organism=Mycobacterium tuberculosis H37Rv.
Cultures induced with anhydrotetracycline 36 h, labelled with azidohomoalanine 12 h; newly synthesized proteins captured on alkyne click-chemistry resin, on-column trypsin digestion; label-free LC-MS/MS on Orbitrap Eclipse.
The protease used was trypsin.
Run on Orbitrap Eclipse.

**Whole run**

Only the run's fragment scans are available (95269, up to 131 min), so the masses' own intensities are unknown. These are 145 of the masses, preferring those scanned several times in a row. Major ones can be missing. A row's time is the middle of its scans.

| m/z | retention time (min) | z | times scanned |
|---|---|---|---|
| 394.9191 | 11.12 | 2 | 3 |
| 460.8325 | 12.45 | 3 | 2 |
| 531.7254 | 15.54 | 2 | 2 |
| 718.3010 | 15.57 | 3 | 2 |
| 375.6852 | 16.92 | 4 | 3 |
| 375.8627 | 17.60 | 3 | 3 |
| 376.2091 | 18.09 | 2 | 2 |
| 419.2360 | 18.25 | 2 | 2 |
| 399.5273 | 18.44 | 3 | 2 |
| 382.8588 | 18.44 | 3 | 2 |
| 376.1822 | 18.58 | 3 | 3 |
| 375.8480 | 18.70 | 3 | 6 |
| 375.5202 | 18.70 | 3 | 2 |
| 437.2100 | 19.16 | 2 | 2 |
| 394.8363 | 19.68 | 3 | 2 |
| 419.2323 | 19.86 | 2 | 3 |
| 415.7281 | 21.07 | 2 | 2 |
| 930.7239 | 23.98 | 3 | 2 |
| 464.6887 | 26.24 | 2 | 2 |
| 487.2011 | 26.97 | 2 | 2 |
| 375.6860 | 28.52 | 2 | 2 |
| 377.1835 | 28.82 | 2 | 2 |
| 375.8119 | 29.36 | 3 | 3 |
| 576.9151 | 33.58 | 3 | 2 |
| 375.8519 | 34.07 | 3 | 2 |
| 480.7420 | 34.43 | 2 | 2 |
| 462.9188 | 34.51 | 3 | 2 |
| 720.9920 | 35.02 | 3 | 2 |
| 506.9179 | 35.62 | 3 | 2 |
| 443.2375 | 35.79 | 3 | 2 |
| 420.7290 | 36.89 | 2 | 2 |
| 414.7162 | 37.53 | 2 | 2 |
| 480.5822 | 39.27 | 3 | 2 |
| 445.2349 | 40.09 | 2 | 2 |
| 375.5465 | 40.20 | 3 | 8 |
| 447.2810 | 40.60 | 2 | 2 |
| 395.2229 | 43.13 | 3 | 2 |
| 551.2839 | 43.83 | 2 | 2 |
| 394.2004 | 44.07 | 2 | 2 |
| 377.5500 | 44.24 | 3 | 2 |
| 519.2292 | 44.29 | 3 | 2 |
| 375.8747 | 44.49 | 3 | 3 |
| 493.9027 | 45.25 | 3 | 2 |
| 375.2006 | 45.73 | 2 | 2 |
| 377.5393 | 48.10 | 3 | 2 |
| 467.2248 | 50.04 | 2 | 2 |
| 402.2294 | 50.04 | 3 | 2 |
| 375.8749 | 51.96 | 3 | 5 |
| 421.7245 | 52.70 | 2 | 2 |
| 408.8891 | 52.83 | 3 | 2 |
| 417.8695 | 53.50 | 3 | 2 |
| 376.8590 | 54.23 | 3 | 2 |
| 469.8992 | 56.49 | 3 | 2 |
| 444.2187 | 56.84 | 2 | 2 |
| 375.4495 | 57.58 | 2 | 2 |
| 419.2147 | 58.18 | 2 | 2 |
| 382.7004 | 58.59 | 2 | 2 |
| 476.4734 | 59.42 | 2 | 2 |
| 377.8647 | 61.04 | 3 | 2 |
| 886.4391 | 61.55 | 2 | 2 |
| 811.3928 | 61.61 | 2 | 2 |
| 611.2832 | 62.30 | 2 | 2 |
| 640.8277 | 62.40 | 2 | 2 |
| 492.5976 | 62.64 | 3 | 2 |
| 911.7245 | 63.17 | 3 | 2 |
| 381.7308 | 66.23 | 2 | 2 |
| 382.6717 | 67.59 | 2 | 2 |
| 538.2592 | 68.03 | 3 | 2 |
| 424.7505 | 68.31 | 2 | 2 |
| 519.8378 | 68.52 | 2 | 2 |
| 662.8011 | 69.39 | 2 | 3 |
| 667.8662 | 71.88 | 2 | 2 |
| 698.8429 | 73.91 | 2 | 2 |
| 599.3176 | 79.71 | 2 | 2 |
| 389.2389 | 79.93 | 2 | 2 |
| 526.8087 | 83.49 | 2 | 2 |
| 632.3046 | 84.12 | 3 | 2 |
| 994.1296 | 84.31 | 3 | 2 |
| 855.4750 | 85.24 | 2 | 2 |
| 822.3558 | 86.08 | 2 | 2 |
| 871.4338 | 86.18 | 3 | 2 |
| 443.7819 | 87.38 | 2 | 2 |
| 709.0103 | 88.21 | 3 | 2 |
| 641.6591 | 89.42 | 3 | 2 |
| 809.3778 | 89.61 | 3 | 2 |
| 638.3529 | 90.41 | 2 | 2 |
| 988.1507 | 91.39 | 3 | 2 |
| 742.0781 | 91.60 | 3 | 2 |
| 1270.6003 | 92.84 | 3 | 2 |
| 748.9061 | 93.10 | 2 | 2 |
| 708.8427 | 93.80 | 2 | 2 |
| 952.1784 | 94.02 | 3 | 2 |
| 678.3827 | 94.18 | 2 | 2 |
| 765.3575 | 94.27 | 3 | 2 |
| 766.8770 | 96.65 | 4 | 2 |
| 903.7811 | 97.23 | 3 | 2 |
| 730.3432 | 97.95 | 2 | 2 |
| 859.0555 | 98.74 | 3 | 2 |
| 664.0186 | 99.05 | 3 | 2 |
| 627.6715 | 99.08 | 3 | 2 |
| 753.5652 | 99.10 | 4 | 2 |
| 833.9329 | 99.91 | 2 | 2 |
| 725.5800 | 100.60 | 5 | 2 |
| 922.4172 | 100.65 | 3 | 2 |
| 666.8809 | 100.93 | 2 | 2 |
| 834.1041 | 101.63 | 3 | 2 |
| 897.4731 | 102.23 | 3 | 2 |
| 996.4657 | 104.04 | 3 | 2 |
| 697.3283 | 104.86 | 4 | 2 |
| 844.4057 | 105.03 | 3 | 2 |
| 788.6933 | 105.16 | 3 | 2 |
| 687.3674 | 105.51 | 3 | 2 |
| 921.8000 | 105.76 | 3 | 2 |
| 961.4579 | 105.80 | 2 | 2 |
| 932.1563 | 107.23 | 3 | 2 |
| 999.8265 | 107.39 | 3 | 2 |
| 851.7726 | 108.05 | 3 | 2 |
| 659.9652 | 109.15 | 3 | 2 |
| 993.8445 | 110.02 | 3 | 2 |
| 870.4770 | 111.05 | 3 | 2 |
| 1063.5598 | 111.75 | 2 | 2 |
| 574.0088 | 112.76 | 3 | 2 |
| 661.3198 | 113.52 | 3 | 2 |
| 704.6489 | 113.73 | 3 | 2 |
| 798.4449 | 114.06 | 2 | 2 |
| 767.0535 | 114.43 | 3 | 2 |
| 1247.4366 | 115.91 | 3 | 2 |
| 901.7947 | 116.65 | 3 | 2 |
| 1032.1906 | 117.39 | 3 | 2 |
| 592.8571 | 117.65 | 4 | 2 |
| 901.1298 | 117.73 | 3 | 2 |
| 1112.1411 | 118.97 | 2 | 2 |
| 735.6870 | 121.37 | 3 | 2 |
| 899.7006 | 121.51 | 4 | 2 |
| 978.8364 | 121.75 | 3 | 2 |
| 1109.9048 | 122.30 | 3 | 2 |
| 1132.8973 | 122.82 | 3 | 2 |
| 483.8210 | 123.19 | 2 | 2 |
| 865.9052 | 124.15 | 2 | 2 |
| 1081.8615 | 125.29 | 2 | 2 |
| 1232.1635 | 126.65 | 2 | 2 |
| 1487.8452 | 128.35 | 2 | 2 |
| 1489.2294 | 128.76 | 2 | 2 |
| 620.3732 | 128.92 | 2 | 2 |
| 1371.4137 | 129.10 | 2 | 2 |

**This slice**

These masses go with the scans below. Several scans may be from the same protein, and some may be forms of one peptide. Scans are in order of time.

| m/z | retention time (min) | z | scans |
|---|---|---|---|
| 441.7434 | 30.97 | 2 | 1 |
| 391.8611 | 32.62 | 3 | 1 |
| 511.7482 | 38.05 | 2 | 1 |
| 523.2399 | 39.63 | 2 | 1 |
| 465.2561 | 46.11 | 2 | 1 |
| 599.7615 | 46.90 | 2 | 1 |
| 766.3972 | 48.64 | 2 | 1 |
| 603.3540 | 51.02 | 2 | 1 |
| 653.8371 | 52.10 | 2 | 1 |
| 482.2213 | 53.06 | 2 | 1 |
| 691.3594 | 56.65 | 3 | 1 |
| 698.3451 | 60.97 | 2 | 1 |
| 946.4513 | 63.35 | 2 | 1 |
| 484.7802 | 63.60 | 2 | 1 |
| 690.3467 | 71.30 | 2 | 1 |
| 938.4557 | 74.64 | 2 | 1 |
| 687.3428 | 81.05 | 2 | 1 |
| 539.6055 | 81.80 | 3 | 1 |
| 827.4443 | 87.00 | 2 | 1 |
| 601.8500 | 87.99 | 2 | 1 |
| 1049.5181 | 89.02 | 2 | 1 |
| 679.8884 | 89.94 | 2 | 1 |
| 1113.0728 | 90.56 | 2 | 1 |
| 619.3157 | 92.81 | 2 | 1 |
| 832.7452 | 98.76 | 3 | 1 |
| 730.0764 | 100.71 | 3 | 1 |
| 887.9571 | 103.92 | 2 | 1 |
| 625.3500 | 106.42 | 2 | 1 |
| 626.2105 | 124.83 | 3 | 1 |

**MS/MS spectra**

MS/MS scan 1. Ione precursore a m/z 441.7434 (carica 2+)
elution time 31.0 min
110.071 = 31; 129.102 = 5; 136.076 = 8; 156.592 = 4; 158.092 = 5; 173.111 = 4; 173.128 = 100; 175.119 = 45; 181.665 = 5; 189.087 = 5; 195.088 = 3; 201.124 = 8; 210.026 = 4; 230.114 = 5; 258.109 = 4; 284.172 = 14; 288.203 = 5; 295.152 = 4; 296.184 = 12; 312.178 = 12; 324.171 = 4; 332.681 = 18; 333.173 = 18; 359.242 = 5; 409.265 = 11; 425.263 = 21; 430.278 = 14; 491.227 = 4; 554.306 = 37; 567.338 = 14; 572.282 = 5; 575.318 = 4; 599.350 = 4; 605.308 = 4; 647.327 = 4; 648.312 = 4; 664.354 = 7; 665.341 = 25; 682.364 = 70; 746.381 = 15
What each peak is: H immonium 110.07 | y1-NH3 158.09 | a2 173.13 | y1 175.12 | b2 201.12 | int(QE-CO) 230.11 | int(QE) 258.11 | y2-NH3 295.15 | y2 312.18 | y5-H2O(2+) 332.68 | y5-NH3(2+) 333.17 | y3 425.26 | y4 554.31 | y5-H2O 664.35 | y5-NH3 665.34 | y5 682.36
First choice: SLQELHR [0.99]
Protein: Carbamoyl phosphate synthase large chain (carB, P9WPK3)

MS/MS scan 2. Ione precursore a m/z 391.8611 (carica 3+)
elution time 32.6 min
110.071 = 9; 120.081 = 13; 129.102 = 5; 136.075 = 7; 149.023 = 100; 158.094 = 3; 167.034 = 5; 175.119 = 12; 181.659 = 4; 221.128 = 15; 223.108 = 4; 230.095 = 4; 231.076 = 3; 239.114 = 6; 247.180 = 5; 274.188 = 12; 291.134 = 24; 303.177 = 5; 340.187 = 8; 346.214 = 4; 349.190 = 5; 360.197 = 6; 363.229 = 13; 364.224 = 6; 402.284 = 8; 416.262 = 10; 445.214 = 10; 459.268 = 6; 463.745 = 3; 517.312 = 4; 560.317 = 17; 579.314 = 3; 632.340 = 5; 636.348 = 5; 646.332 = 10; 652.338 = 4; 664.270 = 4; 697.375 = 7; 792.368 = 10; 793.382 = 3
What each peak is: y1-H2O 129.10 | y3 402.28 | y7(2+) 445.21 | y4 517.31 | y5 632.34 | y6 792.37
First choice: NGIPC[Carbamidomethyl]DDVRK [0.90]
Protein: Carbamoyl phosphate synthase large chain (carB, P9WPK3)

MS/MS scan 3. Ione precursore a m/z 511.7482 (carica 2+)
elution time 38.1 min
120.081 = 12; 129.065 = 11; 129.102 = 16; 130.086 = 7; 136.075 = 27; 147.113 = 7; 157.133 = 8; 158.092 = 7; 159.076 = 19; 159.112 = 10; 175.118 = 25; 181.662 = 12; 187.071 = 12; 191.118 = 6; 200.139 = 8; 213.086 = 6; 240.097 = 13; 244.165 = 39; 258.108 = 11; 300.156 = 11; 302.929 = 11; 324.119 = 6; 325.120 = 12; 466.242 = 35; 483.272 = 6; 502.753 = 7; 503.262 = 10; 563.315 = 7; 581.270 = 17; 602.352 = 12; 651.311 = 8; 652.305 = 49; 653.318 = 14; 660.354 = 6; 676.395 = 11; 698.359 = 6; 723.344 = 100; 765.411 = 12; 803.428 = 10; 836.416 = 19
What each peak is: Y immonium 136.08 | y1-NH3 158.09 | a2 159.08 | y1 175.12 | b2 187.07 | int(AAD) 258.11 | b3 300.16 | y3 466.24 | y4 581.27 | y5 652.31 | y6 723.34 | y7 836.42
First choice: DAIAADYQR [0.99]
Protein: Valine--pyruvate aminotransferase (aspB, P96847)

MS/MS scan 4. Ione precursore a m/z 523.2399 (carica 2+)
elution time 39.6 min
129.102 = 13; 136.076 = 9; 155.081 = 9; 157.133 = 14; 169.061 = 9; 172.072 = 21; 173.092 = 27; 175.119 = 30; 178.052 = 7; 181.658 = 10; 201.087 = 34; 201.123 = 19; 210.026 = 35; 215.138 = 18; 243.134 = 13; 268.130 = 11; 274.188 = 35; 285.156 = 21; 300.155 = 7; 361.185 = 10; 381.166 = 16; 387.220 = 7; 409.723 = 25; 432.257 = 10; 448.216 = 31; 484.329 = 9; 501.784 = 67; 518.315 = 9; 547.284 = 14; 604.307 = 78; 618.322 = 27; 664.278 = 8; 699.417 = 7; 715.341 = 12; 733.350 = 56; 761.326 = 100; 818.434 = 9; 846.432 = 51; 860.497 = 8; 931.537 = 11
Compared with scan 2, this peptide measures about 128.10 Da lighter. Moved by the same mass, divided by the ion's charge: scan 2's y3 to 274.19 (y2 here), y6 to 664.28 (y5 here), y7(2+) to 381.17 (y6(2+) here).
What each peak is: b2 172.07 | y1 175.12 | b3-NH3 268.13 | y2 274.19 | b3 285.16 | y6(2+) 381.17 | y5 664.28 | y6 761.33
First choice: NGIPC[Carbamidomethyl]DDVR [0.99]
Protein: Carbamoyl phosphate synthase large chain (carB, P9WPK3)
Further peaks fit a co-eluting peptide: AELEGVSADR [z=2] - b2 201.09 | y3 361.19 | y4 448.22 | y5 547.28 | y6 604.31 | y7 733.35 | y8 846.43

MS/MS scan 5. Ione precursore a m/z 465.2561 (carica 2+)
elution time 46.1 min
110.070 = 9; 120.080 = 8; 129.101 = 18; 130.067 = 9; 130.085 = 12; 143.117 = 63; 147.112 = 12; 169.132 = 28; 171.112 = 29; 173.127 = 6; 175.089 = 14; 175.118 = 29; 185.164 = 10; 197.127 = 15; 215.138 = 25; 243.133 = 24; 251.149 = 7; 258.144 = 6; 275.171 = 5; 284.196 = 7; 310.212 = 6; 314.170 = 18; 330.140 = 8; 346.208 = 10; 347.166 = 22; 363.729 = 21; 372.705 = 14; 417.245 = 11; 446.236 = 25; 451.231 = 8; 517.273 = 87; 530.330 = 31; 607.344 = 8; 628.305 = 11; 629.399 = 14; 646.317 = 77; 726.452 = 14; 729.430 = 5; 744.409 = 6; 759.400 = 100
What each peak is: a2 143.12 | b2 171.11 | y1 175.12 | int(LE-CO) 215.14 | int(LE) 243.13 | b3 284.20 | int(LEA) 314.17 | y3-NH3 330.14 | y3 347.17 | y4 446.24 | y5 517.27 | y6-H2O 628.31 | y6 646.32 | y7 759.40
First choice: AVLEAVGDR [0.99]
Protein: 4-hydroxy-tetrahydrodipicolinate synthase (dapA, P9WP25)
Further peaks fit a co-eluting peptide: MAPVLAAQK [z=2] - y1 147.11 | y2 275.17 | y3 346.21 | y4 417.25 | y5 530.33 | y6 629.40 | y7 726.45

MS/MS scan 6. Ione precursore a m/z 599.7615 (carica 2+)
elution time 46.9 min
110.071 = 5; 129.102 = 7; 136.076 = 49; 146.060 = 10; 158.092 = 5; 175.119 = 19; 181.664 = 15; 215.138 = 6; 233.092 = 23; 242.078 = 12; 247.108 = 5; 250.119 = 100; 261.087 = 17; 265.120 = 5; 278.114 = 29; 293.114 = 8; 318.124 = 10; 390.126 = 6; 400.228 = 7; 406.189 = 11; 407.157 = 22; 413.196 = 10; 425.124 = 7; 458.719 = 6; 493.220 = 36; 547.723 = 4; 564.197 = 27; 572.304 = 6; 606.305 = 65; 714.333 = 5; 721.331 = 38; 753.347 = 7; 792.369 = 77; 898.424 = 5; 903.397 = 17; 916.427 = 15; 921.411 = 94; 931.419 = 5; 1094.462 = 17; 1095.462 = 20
What each peak is: Y immonium 136.08 | y1-NH3 158.09 | y1 175.12 | a2 250.12 | b2-NH3 261.09 | int(YE-CO) 265.12 | b2 278.11 | int(YE) 293.11 | y2-NH3 318.12 | b3-NH3 390.13 | y3 406.19 | b3 407.16 | y4 493.22 | y5 606.31 | y6 721.33 | y7 792.37 | y8-H2O 903.40 | y8 921.41
First choice: NYEADLSAC[Carbamidomethyl]R [0.99]
Protein: NADH dehydrogenase-like protein Rv1812c (Rv1812c, P9WJJ1) (or a close relative)

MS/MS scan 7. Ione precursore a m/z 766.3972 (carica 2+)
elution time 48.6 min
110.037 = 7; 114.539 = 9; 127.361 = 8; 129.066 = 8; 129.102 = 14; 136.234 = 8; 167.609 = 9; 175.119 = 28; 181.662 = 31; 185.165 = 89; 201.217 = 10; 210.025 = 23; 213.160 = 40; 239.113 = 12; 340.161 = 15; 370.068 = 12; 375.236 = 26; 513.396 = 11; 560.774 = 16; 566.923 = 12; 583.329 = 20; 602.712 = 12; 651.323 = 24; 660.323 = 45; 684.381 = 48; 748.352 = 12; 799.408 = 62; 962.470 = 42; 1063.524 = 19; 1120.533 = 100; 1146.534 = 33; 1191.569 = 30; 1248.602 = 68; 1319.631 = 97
What each peak is: int(AG) 129.07 | y1 175.12 | a2 185.17 | b2 213.16 | y3 375.24 | y10(2+) 560.77 | y5 583.33 | y13-H2O(2+) 651.32 | y13(2+) 660.32 | y6 684.38 | y7 799.41 | y8 962.47 | y9 1063.52 | y10 1120.53 | y11 1191.57 | y12 1248.60 | y13 1319.63
First choice: VIAGAGTYDTAHSIR [0.99]
Protein: 4-hydroxy-tetrahydrodipicolinate synthase (dapA, P9WP25)

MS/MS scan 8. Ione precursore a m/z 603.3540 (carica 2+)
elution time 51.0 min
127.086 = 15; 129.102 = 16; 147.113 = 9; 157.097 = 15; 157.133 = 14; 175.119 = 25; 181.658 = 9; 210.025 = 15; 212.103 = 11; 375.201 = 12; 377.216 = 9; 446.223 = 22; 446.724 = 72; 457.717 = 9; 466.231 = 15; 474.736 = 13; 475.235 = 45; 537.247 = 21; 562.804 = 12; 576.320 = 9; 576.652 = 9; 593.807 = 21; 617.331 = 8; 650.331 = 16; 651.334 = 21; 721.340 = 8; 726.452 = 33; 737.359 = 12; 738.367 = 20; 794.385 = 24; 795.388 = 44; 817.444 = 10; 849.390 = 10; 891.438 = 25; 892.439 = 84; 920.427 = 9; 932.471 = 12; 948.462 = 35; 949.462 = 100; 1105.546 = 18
What each peak is: y1-H2O 129.10 | y1 147.11 | a2 157.13 | y7 726.45
First choice: ALASHPNIVGVK [0.60]
Protein: 4-hydroxy-tetrahydrodipicolinate synthase (dapA, P9WP25), if the peptide is right
Further peaks fit a co-eluting peptide: VGVGPGSIC[Carbamidomethyl]TTR [z=2] - b2 157.10 | y1 175.12 | y3 377.22 | y4 537.25 | y5 650.33 | y6 737.36 | y7 794.39 | y8 891.44 | y9 948.46

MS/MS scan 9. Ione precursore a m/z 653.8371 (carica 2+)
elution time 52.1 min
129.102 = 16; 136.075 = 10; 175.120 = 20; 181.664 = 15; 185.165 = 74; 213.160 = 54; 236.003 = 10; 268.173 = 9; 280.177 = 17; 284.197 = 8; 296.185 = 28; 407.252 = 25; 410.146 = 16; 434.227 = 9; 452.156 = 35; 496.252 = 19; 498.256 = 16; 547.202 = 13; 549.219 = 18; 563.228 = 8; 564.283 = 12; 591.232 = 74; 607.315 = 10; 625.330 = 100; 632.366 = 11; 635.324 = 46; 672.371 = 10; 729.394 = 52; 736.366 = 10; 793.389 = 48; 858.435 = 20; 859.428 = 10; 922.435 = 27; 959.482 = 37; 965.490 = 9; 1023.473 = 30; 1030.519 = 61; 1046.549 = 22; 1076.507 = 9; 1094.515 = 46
What each peak is: y1 175.12 | a2 185.17 | b2 213.16 | b3 284.20 | y4 564.28 | y5 635.32 | y6-CH4SO 672.37 | y7-CH4SO 729.39 | y6 736.37 | y7 793.39 | y8-CH4SO 858.44 | y8 922.44 | y9-CH4SO 959.48 | y9 1023.47 | y10-CH4SO 1030.52 | y10-H2O 1076.51 | y10 1094.52
First choice: VLATEGTAEM[Oxidation]LR [0.99]
Protein: Carbamoyl phosphate synthase large chain (carB, P9WPK3)

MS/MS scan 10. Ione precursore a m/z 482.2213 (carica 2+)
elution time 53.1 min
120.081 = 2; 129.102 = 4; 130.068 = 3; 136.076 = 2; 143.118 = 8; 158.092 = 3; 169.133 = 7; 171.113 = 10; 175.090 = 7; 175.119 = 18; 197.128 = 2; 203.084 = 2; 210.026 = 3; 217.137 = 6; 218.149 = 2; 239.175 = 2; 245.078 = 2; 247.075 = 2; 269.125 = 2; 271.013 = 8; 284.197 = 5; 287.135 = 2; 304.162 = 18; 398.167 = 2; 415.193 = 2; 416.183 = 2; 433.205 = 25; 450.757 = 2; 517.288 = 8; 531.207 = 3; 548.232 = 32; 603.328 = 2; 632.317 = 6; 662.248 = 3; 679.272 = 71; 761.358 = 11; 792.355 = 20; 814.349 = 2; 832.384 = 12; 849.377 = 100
What each peak is: y1-NH3 158.09 | a2 175.09 | y1 175.12 | b2 203.08 | y4 517.29 | y5 632.32 | y6 761.36
First choice: MAEDGWVR [0.99]
Protein: Uncharacterized protein Rv1260 (Rv1260, P9WM51)
Further peaks fit a co-eluting peptide: IGIMDEER [z=2] - b2 171.11 | b3 284.20 | y2 304.16 | y3 433.21 | y4 548.23 | y5 679.27 | y6 792.36 | y7 849.38

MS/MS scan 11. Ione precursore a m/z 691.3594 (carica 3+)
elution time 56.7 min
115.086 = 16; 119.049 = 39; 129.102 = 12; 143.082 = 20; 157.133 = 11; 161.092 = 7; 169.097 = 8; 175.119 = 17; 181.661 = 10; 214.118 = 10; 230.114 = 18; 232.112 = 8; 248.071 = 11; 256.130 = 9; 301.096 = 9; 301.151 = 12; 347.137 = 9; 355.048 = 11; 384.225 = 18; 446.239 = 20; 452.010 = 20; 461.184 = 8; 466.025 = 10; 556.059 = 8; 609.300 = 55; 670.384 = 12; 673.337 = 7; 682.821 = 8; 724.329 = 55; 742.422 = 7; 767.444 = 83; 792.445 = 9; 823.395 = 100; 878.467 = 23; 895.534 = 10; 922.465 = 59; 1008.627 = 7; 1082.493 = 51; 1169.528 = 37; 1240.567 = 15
What each peak is: a2 161.09 | y1 175.12 | y7(2+) 384.23 | y6 670.38 | y7 767.44 | y15(2+) 792.45 | y17(2+) 878.47 | y8 895.53 | y9 1008.63
First choice: TSQGDTTSGTQLKPPVEAVR [0.90]
Protein: Cyclopropane mycolic acid synthase 2 (cmaA2, P9WPB5)
Further peaks fit a co-eluting peptide: AAASC[Carbamidomethyl]VVDYGVDR [z=2] - b2 143.08 | b3 214.12 | b4 301.15 | y4 446.24 | b5 461.18 | y5 609.30 | y6 724.33 | y7 823.40 | y8 922.47 | y9 1082.49 | y10 1169.53 | y11 1240.57

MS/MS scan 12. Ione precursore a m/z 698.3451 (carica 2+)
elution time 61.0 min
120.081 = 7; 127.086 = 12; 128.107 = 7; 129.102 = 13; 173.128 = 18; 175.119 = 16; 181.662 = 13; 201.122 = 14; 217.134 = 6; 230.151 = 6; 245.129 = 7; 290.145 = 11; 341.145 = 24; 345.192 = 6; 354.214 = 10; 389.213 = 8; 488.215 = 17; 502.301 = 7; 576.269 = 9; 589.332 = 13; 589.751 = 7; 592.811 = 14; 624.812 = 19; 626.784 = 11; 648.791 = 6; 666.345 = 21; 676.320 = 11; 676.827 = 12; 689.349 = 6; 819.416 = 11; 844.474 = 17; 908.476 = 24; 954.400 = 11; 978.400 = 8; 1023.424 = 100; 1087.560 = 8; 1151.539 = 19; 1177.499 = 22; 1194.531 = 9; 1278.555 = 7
What each peak is: F immonium 120.08 | y1-H2O 129.10 | a2 217.13 | y2-CH4SO 230.15 | b2 245.13 | b5 488.22 | y12-CH4SO(2+) 592.81 | y12(2+) 624.81 | precursor-CH4SO(2+) 666.35 | y8-CH4SO 844.47 | y8 908.48 | y11-CH4SO 1087.56
First choice: FPGADPTLTTTM[Oxidation]K [0.90]
Protein: Carbamoyl phosphate synthase large chain (carB, P9WPK3)

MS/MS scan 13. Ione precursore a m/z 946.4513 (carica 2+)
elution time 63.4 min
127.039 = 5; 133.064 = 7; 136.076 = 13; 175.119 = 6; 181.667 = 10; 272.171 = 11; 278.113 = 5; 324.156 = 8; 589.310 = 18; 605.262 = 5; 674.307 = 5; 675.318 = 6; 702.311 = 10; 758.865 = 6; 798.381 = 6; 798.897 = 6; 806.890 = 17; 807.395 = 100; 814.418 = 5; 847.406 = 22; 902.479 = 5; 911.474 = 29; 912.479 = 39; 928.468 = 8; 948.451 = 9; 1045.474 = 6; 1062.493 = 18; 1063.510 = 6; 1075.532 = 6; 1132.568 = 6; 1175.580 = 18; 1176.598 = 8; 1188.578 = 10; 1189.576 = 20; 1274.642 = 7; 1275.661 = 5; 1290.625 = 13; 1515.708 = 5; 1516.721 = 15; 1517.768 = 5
What each peak is: Y immonium 136.08 | y1 175.12 | y2 272.17 | y8 847.41 | y9 948.45 | y10-NH3 1045.47 | y10 1062.49 | y11 1175.58 | y12 1274.64
First choice: AGEVNM[Oxidation]VINTPYGNSGPR [0.90]
Protein: Carbamoyl phosphate synthase large chain (carB, P9WPK3)

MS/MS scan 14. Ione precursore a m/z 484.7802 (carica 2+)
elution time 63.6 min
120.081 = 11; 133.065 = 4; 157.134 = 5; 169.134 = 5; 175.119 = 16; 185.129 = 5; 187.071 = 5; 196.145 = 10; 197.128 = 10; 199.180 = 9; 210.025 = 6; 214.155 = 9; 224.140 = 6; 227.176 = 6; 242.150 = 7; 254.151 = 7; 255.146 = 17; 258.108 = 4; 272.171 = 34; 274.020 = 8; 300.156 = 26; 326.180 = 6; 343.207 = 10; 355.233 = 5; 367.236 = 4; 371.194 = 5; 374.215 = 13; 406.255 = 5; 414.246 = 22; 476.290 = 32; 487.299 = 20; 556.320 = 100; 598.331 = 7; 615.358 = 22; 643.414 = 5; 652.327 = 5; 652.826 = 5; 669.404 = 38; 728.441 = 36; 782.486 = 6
What each peak is: int(LA-CO) 157.13 | y1 175.12 | int(LA) 185.13 | b2 187.07 | int(LL-CO) 199.18 | int(LL) 227.18 | y2-NH3 255.15 | y2 272.17 | b3 300.16 | y3-NH3 326.18 | y3 343.21 | y4 414.25 | y6 556.32 | y7 669.40 | y8 782.49
First choice: ADLLAAAAPR [0.99]
Protein: NADH dehydrogenase-like protein Rv1812c (Rv1812c, P9WJJ1) (or a close relative)
Further peaks fit a co-eluting peptide: QLLQLAQR [z=2] - b2 242.15 | b3 355.23 | y3 374.22 | y4 487.30 | y5 615.36 | y6 728.44

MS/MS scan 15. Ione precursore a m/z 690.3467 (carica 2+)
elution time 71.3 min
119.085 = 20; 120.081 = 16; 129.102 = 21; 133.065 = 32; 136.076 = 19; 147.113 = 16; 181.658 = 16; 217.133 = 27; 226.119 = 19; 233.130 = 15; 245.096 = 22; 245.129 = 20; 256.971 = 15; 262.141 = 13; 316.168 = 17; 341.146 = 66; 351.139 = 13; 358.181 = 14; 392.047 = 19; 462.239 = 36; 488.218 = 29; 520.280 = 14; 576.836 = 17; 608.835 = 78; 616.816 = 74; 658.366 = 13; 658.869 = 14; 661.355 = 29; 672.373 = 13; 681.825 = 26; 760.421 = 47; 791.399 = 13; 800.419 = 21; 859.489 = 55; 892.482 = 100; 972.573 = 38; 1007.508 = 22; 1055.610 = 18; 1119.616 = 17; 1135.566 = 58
Compared with scan 12, the neutral mass is about 16.00 Da lighter. Shared peaks include that scan's b2 and b5. Shifted by that mass, divided by the ion's charge: that scan's y8 to 892.48, y12(2+) to 616.82.
What each peak is: F immonium 120.08 | y1-H2O 129.10 | y1 147.11 | a2 217.13 | int(PGA) 226.12 | b2 245.13 | int(PGAD) 341.15 | y4-H2O 462.24 | b5 488.22 | y12(2+) 616.82 | y8 892.48 | y9 1007.51 | y11 1135.57
First choice: FPGADPTLTTTMK [0.90]
Protein: Carbamoyl phosphate synthase large chain (carB, P9WPK3)
Further peaks fit a co-eluting peptide: YPM[Oxidation]IVVAQTVDK [z=2] - y2 262.14 | y6 661.36 | y7 760.42 | y8 859.49 | y9 972.57 | y10 1119.62

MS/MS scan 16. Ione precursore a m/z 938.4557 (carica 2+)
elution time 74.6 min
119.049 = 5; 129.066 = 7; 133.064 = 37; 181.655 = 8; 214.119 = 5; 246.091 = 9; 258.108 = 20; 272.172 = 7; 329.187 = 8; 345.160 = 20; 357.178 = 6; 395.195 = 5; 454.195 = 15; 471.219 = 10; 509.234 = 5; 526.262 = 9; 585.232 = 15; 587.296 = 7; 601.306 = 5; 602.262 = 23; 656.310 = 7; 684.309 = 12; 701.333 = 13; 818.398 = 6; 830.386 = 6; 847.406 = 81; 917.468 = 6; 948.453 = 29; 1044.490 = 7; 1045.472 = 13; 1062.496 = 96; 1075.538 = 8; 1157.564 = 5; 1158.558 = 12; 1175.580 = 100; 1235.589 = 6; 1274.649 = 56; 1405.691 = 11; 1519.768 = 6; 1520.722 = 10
Compared with scan 13, the neutral mass is about 15.99 Da lighter. Recurring here: that scan's y2, y8, y9, y10, y11 and y12.
What each peak is: b2 129.07 | int(VN) 214.12 | int(NM) 246.09 | b3 258.11 | y2 272.17 | int(VNM) 345.16 | b4 357.18 | b5-NH3 454.20 | b5 471.22 | b6-NH3 585.23 | b6 602.26 | b7-NH3 684.31 | b7 701.33 | y8-NH3 830.39 | y8 847.41 | y9 948.45 | y10-H2O 1044.49 | y10-NH3 1045.47 | y10 1062.50 | y11-H2O 1157.56 | y11-NH3 1158.56 | y11 1175.58 | y12 1274.65 | y13 1405.69
First choice: AGEVNMVINTPYGNSGPR [0.99]
Protein: Carbamoyl phosphate synthase large chain (carB, P9WPK3)

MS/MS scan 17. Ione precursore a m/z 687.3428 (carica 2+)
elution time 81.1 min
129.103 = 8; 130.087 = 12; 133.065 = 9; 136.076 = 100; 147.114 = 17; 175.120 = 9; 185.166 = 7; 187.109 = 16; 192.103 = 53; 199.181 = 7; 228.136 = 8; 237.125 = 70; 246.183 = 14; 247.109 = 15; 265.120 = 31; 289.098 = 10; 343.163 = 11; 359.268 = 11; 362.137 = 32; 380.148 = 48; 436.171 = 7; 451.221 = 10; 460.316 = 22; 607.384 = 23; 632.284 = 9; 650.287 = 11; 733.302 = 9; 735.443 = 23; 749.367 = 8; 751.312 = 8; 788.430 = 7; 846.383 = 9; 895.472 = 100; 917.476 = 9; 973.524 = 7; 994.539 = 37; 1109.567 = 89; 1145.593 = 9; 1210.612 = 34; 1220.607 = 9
What each peak is: y1-H2O 129.10 | y1-NH3 130.09 | Y immonium 136.08 | y1 147.11 | a2 237.13 | y2 246.18 | b2-H2O 247.11 | b2 265.12 | int(C[Carbamidomethyl]Q) 289.10 | y3 359.27 | b3-H2O 362.14 | b3 380.15 | y4 460.32 | y5 607.38 | y6 735.44 | y7 895.47 | y8 994.54 | y9 1109.57 | y10 1210.61
First choice: YTDVC[Carbamidomethyl]QFTLVK [0.99]
Protein: Cyclopropane mycolic acid synthase 2 (cmaA2, P9WPB5)

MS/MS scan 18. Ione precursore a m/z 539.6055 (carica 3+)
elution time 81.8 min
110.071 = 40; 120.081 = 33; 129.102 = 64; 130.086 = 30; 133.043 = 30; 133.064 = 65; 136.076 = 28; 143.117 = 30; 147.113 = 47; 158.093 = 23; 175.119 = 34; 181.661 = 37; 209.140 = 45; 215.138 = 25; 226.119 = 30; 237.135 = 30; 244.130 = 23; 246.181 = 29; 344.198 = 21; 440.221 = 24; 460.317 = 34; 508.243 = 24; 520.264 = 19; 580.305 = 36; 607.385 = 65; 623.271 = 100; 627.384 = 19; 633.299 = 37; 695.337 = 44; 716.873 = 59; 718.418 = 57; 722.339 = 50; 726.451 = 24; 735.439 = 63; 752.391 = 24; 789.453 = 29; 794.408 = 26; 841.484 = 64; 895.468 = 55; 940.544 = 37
Compared with scan 17, this peptide measures about 243.12 Da heavier. Recurring here: scan 17's y1, y2, y4, y5, y6 and y7. Shifted by that mass: that scan's b2 to 508.24 (b4 here), b3 to 623.27 (b5 here).
What each peak is: F immonium 120.08 | y1-H2O 129.10 | y1-NH3 130.09 | C(cam) immonium 133.04 | Y immonium 136.08 | y1 147.11 | int(TL) 215.14 | b2-H2O 226.12 | b2 244.13 | y2 246.18 | y4 460.32 | b4 508.24 | y5 607.39 | b5 623.27 | y6-NH3 718.42 | b6 722.34 | y6 735.44 | y7 895.47
First choice: DKYTDVC[Carbamidomethyl]QFTLVK [0.99]
Protein: Cyclopropane mycolic acid synthase 2 (cmaA2, P9WPB5)

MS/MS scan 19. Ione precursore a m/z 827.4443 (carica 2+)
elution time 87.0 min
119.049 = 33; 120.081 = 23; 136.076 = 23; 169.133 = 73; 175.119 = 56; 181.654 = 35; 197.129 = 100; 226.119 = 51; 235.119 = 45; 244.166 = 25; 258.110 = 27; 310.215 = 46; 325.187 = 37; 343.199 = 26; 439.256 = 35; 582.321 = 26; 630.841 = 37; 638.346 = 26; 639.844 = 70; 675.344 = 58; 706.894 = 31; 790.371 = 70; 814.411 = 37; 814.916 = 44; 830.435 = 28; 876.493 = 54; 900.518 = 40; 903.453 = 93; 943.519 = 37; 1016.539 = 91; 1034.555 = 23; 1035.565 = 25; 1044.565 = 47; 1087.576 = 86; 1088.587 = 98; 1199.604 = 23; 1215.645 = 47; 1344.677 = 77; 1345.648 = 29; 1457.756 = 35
What each peak is: a2 169.13 | y1 175.12 | b2 197.13 | int(EQ) 258.11 | b3 310.22 | b4 439.26 | b6 638.35 | y6 675.34 | y7 790.37 | y8 903.45 | y9 1016.54 | y10 1087.58 | y10 13C 1088.59 | y11 1215.65 | y12 1344.68 | y13 1457.76
First choice: PVIEQALLDNGVETR [0.99]
Protein: NADH dehydrogenase-like protein Rv1812c (Rv1812c, P9WJJ1) (or a close relative)

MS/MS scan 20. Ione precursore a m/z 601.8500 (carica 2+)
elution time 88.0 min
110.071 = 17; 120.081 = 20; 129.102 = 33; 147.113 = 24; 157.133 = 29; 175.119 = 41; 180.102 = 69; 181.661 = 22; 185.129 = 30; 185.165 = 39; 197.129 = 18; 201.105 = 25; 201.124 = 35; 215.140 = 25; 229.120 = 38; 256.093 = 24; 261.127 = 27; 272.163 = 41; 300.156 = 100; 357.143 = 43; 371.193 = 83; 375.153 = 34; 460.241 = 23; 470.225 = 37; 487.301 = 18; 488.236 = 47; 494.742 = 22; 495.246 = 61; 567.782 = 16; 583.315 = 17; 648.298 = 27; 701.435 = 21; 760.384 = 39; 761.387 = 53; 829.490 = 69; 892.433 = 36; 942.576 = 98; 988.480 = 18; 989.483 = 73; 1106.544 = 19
What each peak is: y1 175.12 | b2-CH4SO 197.13 | b2 261.13 | y4 487.30 | y6 701.44 | y8 829.49 | y9 942.58
First choice: IM[Oxidation]LGATIAQLR [0.99]
Protein: Carbamoyl phosphate synthase large chain (carB, P9WPK3)

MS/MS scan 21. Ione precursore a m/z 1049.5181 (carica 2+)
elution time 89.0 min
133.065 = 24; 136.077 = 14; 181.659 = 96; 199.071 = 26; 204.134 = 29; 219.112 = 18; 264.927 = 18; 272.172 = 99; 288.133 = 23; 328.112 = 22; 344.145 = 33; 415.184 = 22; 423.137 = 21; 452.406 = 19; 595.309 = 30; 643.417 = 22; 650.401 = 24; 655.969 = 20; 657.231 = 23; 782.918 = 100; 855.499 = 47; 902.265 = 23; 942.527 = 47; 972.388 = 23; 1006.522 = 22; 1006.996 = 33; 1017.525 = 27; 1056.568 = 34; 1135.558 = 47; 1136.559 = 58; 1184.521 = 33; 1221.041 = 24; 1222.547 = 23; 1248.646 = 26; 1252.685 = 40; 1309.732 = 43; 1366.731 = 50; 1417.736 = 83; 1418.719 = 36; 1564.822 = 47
What each peak is: b2-H2O 199.07 | b3-H2O 328.11 | int(ESTP) 415.18 | y5 643.42 | y15(2+) 782.92 | y7 855.50 | y8 942.53 | y9 1056.57 | y11 1252.69 | y12 1309.73 | y13 1366.73 | y15 1564.82
First choice: DTESTPTGGPVNSPDIELLR [0.90]
Protein: Uncharacterized protein Rv1260 (Rv1260, P9WM51)

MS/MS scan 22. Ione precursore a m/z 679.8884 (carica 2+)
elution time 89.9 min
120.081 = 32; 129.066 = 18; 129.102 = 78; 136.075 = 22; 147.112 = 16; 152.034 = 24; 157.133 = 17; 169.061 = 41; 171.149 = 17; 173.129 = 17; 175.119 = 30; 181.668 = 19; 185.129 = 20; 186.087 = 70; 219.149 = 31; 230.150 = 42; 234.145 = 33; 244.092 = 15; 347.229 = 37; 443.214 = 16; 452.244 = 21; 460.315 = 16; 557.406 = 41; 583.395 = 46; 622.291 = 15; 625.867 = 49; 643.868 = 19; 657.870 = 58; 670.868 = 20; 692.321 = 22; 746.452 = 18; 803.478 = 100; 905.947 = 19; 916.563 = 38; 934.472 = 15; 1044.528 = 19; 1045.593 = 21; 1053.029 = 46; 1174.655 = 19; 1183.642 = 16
What each peak is: Y immonium 136.08 | a2 157.13 | y1 175.12 | b2 185.13 | b4 443.21 | y5 583.40 | y6 746.45 | y7 803.48 | y8 916.56 | y9 1045.59 | y10 1174.66
First choice: IAEEIGYPVLVR [0.99]
Protein: Carbamoyl phosphate synthase large chain (carB, P9WPK3)

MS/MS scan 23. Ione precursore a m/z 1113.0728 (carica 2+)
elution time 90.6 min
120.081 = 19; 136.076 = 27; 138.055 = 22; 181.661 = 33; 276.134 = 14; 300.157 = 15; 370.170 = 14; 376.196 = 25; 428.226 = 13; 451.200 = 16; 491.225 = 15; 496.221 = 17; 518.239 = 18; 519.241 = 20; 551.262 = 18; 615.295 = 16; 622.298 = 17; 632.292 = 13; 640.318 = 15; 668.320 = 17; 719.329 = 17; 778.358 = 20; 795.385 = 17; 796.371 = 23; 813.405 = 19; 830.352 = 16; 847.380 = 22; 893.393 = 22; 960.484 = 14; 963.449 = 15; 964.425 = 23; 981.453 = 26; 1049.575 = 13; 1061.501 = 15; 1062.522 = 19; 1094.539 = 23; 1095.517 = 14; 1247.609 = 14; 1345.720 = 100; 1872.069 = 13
What each peak is: F immonium 120.08 | Y immonium 136.08 | b4-H2O 370.17 | y10 1049.58 | y13 1345.72
First choice: SQTAAYGSLPAQGTVFVSVANR at M+1 [0.60]
Protein: Carbamoyl phosphate synthase large chain (carB, P9WPK3), if the peptide is right

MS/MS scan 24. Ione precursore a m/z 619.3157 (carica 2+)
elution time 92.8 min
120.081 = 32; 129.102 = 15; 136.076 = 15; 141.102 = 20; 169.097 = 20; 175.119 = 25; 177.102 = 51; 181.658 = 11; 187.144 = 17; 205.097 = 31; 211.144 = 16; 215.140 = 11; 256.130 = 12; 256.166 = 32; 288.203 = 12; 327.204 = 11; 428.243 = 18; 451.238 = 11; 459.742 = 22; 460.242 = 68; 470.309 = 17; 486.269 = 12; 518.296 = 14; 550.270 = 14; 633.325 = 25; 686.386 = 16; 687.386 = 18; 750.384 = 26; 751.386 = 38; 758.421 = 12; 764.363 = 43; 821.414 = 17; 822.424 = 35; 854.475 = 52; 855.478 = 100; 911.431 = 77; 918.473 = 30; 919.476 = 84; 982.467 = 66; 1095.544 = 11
What each peak is: F immonium 120.08 | y1 175.12 | b3 256.17 | y2 288.20 | b4 327.20 | y4 518.30 | y5 633.33 | y6 764.36 | y7 911.43 | y8 982.47 | y9 1095.54
First choice: AALAFMDTELR [0.99]
Protein: Uncharacterized protein Rv1260 (Rv1260, P9WM51)
Further peaks fit a co-eluting peptide: GFLPASLVEM[Oxidation]R [z=2] - b2 205.10 | b5 486.27 | y4 550.27 | b7 686.39 | y6 750.38 | y8 918.47

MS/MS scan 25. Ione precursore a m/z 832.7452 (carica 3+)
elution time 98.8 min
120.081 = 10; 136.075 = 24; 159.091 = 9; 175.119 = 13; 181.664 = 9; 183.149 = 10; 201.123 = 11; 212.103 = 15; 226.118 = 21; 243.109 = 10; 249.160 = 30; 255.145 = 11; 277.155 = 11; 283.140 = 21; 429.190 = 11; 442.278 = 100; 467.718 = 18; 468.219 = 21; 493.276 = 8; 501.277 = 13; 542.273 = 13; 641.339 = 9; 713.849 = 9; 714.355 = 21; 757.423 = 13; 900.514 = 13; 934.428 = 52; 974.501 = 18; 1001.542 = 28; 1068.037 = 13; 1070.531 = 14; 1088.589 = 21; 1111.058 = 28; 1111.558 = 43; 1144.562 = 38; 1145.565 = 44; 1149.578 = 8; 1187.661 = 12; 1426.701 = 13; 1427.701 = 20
What each peak is: F immonium 120.08 | W immonium 159.09 | y1 175.12 | int(PGG) 212.10 | y3(2+) 226.12 | b2 243.11 | int(PGGA) 283.14 | b3 429.19 | y7(2+) 467.72 | y7(2+) 13C 468.22 | int(PGGAPI) 493.28 | b4 542.27 | b5 641.34 | y13(2+) 713.85 | y7 934.43 | b9 1070.53 | y9 1144.56 | y9 13C 1145.57 | b10-H2O 1149.58 | y13 1426.70 | y13 13C 1427.70
First choice: NQWLVSDNIPGGAPIPQEEFER [0.90]
Protein: Uncharacterized protein Rv1260 (Rv1260, P9WM51)

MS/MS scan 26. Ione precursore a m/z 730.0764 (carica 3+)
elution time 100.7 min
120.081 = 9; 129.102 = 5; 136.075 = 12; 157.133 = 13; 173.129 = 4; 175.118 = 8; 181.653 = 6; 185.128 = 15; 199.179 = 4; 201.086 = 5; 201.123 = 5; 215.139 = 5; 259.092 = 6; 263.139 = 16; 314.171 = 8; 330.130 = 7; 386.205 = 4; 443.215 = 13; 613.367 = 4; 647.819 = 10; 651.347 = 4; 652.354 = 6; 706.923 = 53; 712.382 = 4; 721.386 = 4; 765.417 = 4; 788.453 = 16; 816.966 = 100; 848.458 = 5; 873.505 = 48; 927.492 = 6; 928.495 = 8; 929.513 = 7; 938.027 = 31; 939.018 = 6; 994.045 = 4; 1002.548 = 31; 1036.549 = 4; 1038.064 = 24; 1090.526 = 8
Compared with scan 22, this peptide measures about 829.45 Da heavier. Shared peaks include that scan's b2, b4 and y1.
What each peak is: Y immonium 136.08 | a2 157.13 | y1 175.12 | b2 185.13 | int(AE) 201.09 | int(EE) 259.09 | int(YV) 263.14 | b3 314.17 | int(AEE) 330.13 | b4 443.22 | y13(2+) 706.92 | y14(2+) 788.45 | y15(2+) 816.97 | y8 848.46 | y16(2+) 873.51 | y17-NH3(2+) 929.51 | y17(2+) 938.03 | y18(2+) 1002.55 | y19(2+) 1038.06
First choice: IAEEIGYPVLVRPSYVLGGR [0.90]
Protein: Carbamoyl phosphate synthase large chain (carB, P9WPK3)

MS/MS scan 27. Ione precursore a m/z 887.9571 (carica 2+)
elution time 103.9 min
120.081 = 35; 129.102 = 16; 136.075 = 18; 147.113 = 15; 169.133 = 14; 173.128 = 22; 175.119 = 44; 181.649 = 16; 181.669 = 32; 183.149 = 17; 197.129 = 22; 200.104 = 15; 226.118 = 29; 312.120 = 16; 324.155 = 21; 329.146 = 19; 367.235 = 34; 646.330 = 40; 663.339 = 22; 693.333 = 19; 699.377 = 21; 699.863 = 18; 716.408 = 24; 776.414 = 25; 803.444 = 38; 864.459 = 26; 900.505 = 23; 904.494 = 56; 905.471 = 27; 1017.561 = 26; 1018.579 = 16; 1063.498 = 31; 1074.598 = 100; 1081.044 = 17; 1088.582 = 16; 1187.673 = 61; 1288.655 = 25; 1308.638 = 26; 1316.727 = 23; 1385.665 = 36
What each peak is: y1 175.12 | b3-H2O 312.12 | int(EAQ) 329.15 | y6-NH3 699.38 | y6 716.41 | y7 803.44 | y8 904.49 | y9 1017.56 | y10 1074.60 | y11 1187.67 | y12 1316.73
First choice: EEAQELGLTSPMSLLR at M+1 [0.99]
Protein: Cyclopropane mycolic acid synthase 2 (cmaA2, P9WPB5)

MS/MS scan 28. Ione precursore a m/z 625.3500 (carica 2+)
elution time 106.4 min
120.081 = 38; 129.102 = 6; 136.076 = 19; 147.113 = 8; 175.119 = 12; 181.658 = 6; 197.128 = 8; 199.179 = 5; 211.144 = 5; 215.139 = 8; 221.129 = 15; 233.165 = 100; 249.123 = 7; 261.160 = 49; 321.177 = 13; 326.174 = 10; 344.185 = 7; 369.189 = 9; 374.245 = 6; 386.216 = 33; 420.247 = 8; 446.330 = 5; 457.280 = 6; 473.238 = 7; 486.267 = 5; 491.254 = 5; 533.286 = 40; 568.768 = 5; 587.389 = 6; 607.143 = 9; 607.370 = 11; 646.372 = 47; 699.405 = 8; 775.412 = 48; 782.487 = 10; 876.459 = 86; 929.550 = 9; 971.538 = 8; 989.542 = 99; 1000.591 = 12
What each peak is: F immonium 120.08 | y1 175.12 | int(LT-H2O) 197.13 | int(LT) 215.14 | a2 233.17 | b2 261.16 | int(LTE-H2O) 326.17 | int(LTE) 344.19 | y4-NH3 369.19 | b3 374.25 | y4 386.22 | b4-H2O 457.28 | y9-H2O(2+) 486.27 | int(TEIF) 491.25 | y5 533.29 | y6 646.37 | b6-H2O 699.41 | y7 775.41 | y8 876.46 | y9-H2O 971.54 | y9 989.54
First choice: FILTEIFPGGR [0.99]
Protein: Cyclopropane mycolic acid synthase 2 (cmaA2, P9WPB5)

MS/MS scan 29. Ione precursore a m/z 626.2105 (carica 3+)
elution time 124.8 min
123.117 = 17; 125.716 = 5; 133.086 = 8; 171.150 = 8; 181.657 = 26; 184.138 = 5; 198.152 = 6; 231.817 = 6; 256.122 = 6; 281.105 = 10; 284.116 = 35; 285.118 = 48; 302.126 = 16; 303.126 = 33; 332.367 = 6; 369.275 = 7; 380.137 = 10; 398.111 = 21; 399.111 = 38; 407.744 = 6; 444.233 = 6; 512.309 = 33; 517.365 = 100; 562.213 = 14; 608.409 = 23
What each peak is: -
First choice: unidentified

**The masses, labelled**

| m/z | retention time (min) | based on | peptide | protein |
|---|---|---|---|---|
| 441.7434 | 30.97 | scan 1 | SLQELHR | carB |
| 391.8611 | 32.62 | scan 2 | NGIPC[Carbamidomethyl]DDVRK | carB |
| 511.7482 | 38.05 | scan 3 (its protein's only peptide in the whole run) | DAIAADYQR | aspB (rests on one peptide) |
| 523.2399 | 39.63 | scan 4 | NGIPC[Carbamidomethyl]DDVR | carB |
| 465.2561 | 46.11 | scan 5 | AVLEAVGDR | dapA |
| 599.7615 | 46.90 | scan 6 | NYEADLSAC[Carbamidomethyl]R | Rv1812c (or a close relative) |
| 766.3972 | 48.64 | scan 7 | VIAGAGTYDTAHSIR | dapA |
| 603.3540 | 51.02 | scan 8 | ALASHPNIVGVK (uncertain) | dapA, if the peptide is right |
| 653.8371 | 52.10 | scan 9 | VLATEGTAEM[Oxidation]LR | carB |
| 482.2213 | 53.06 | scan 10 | MAEDGWVR | Rv1260 |
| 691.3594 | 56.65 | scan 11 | TSQGDTTSGTQLKPPVEAVR | cmaA2 |
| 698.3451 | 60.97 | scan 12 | FPGADPTLTTTM[Oxidation]K | carB |
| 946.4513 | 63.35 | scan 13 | AGEVNM[Oxidation]VINTPYGNSGPR | carB |
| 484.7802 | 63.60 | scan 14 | ADLLAAAAPR | Rv1812c (or a close relative) |
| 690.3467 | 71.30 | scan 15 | FPGADPTLTTTMK | carB |
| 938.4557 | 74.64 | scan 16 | AGEVNMVINTPYGNSGPR | carB |
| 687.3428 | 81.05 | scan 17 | YTDVC[Carbamidomethyl]QFTLVK | cmaA2 |
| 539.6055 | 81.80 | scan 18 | DKYTDVC[Carbamidomethyl]QFTLVK | cmaA2 |
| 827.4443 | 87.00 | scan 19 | PVIEQALLDNGVETR | Rv1812c (or a close relative) |
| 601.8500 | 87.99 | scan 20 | IM[Oxidation]LGATIAQLR | carB |
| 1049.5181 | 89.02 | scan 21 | DTESTPTGGPVNSPDIELLR | Rv1260 |
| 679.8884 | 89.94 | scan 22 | IAEEIGYPVLVR | carB |
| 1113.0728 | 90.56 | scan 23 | SQTAAYGSLPAQGTVFVSVANR at M+1 (uncertain) | carB, if the peptide is right |
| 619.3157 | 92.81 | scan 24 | AALAFMDTELR | Rv1260 |
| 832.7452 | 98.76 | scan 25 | NQWLVSDNIPGGAPIPQEEFER | Rv1260 |
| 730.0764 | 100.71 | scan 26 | IAEEIGYPVLVRPSYVLGGR | carB |
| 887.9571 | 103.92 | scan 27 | EEAQELGLTSPMSLLR at M+1 | cmaA2 |
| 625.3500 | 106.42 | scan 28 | FILTEIFPGGR | cmaA2 |
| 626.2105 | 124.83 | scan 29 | unknown | - |

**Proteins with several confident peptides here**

- Scans 1, 2, 4, 9, 12, 13, 15, 16, 20, 22 and 26: 9 peptides of Carbamoyl phosphate synthase large chain (carB, P9WPK3). These scans cover residues 371-383, 718-737, 882-892, 1000-1011, 1013-1022, 1042-1059 and 1102-1108 of its 1115 residues. Scan 23 may belong here too.
- Scans 5 and 7: 2 peptides of 4-hydroxy-tetrahydrodipicolinate synthase (dapA, P9WP25). These scans cover residues 72-80 and 83-97 of its 300 residues. Scan 8 may belong here too.
- Scans 6, 14 and 19: 3 peptides of NADH dehydrogenase-like protein Rv1812c (Rv1812c, P9WJJ1). These scans cover residues 51-60, 206-220 and 386-395 of its 400 residues. Each could also come from a close relative.
- Scans 10, 21, 24 and 25: 4 peptides of Uncharacterized protein Rv1260 (Rv1260, P9WM51). These scans cover residues 85-104, 219-229, 246-253 and 341-362 of its 372 residues.
- Scans 11, 17, 18, 27 and 28: 5 peptides of Cyclopropane mycolic acid synthase 2 (cmaA2, P9WPB5). These scans cover residues 2-21, 190-205, 209-219 and 290-302 of its 302 residues.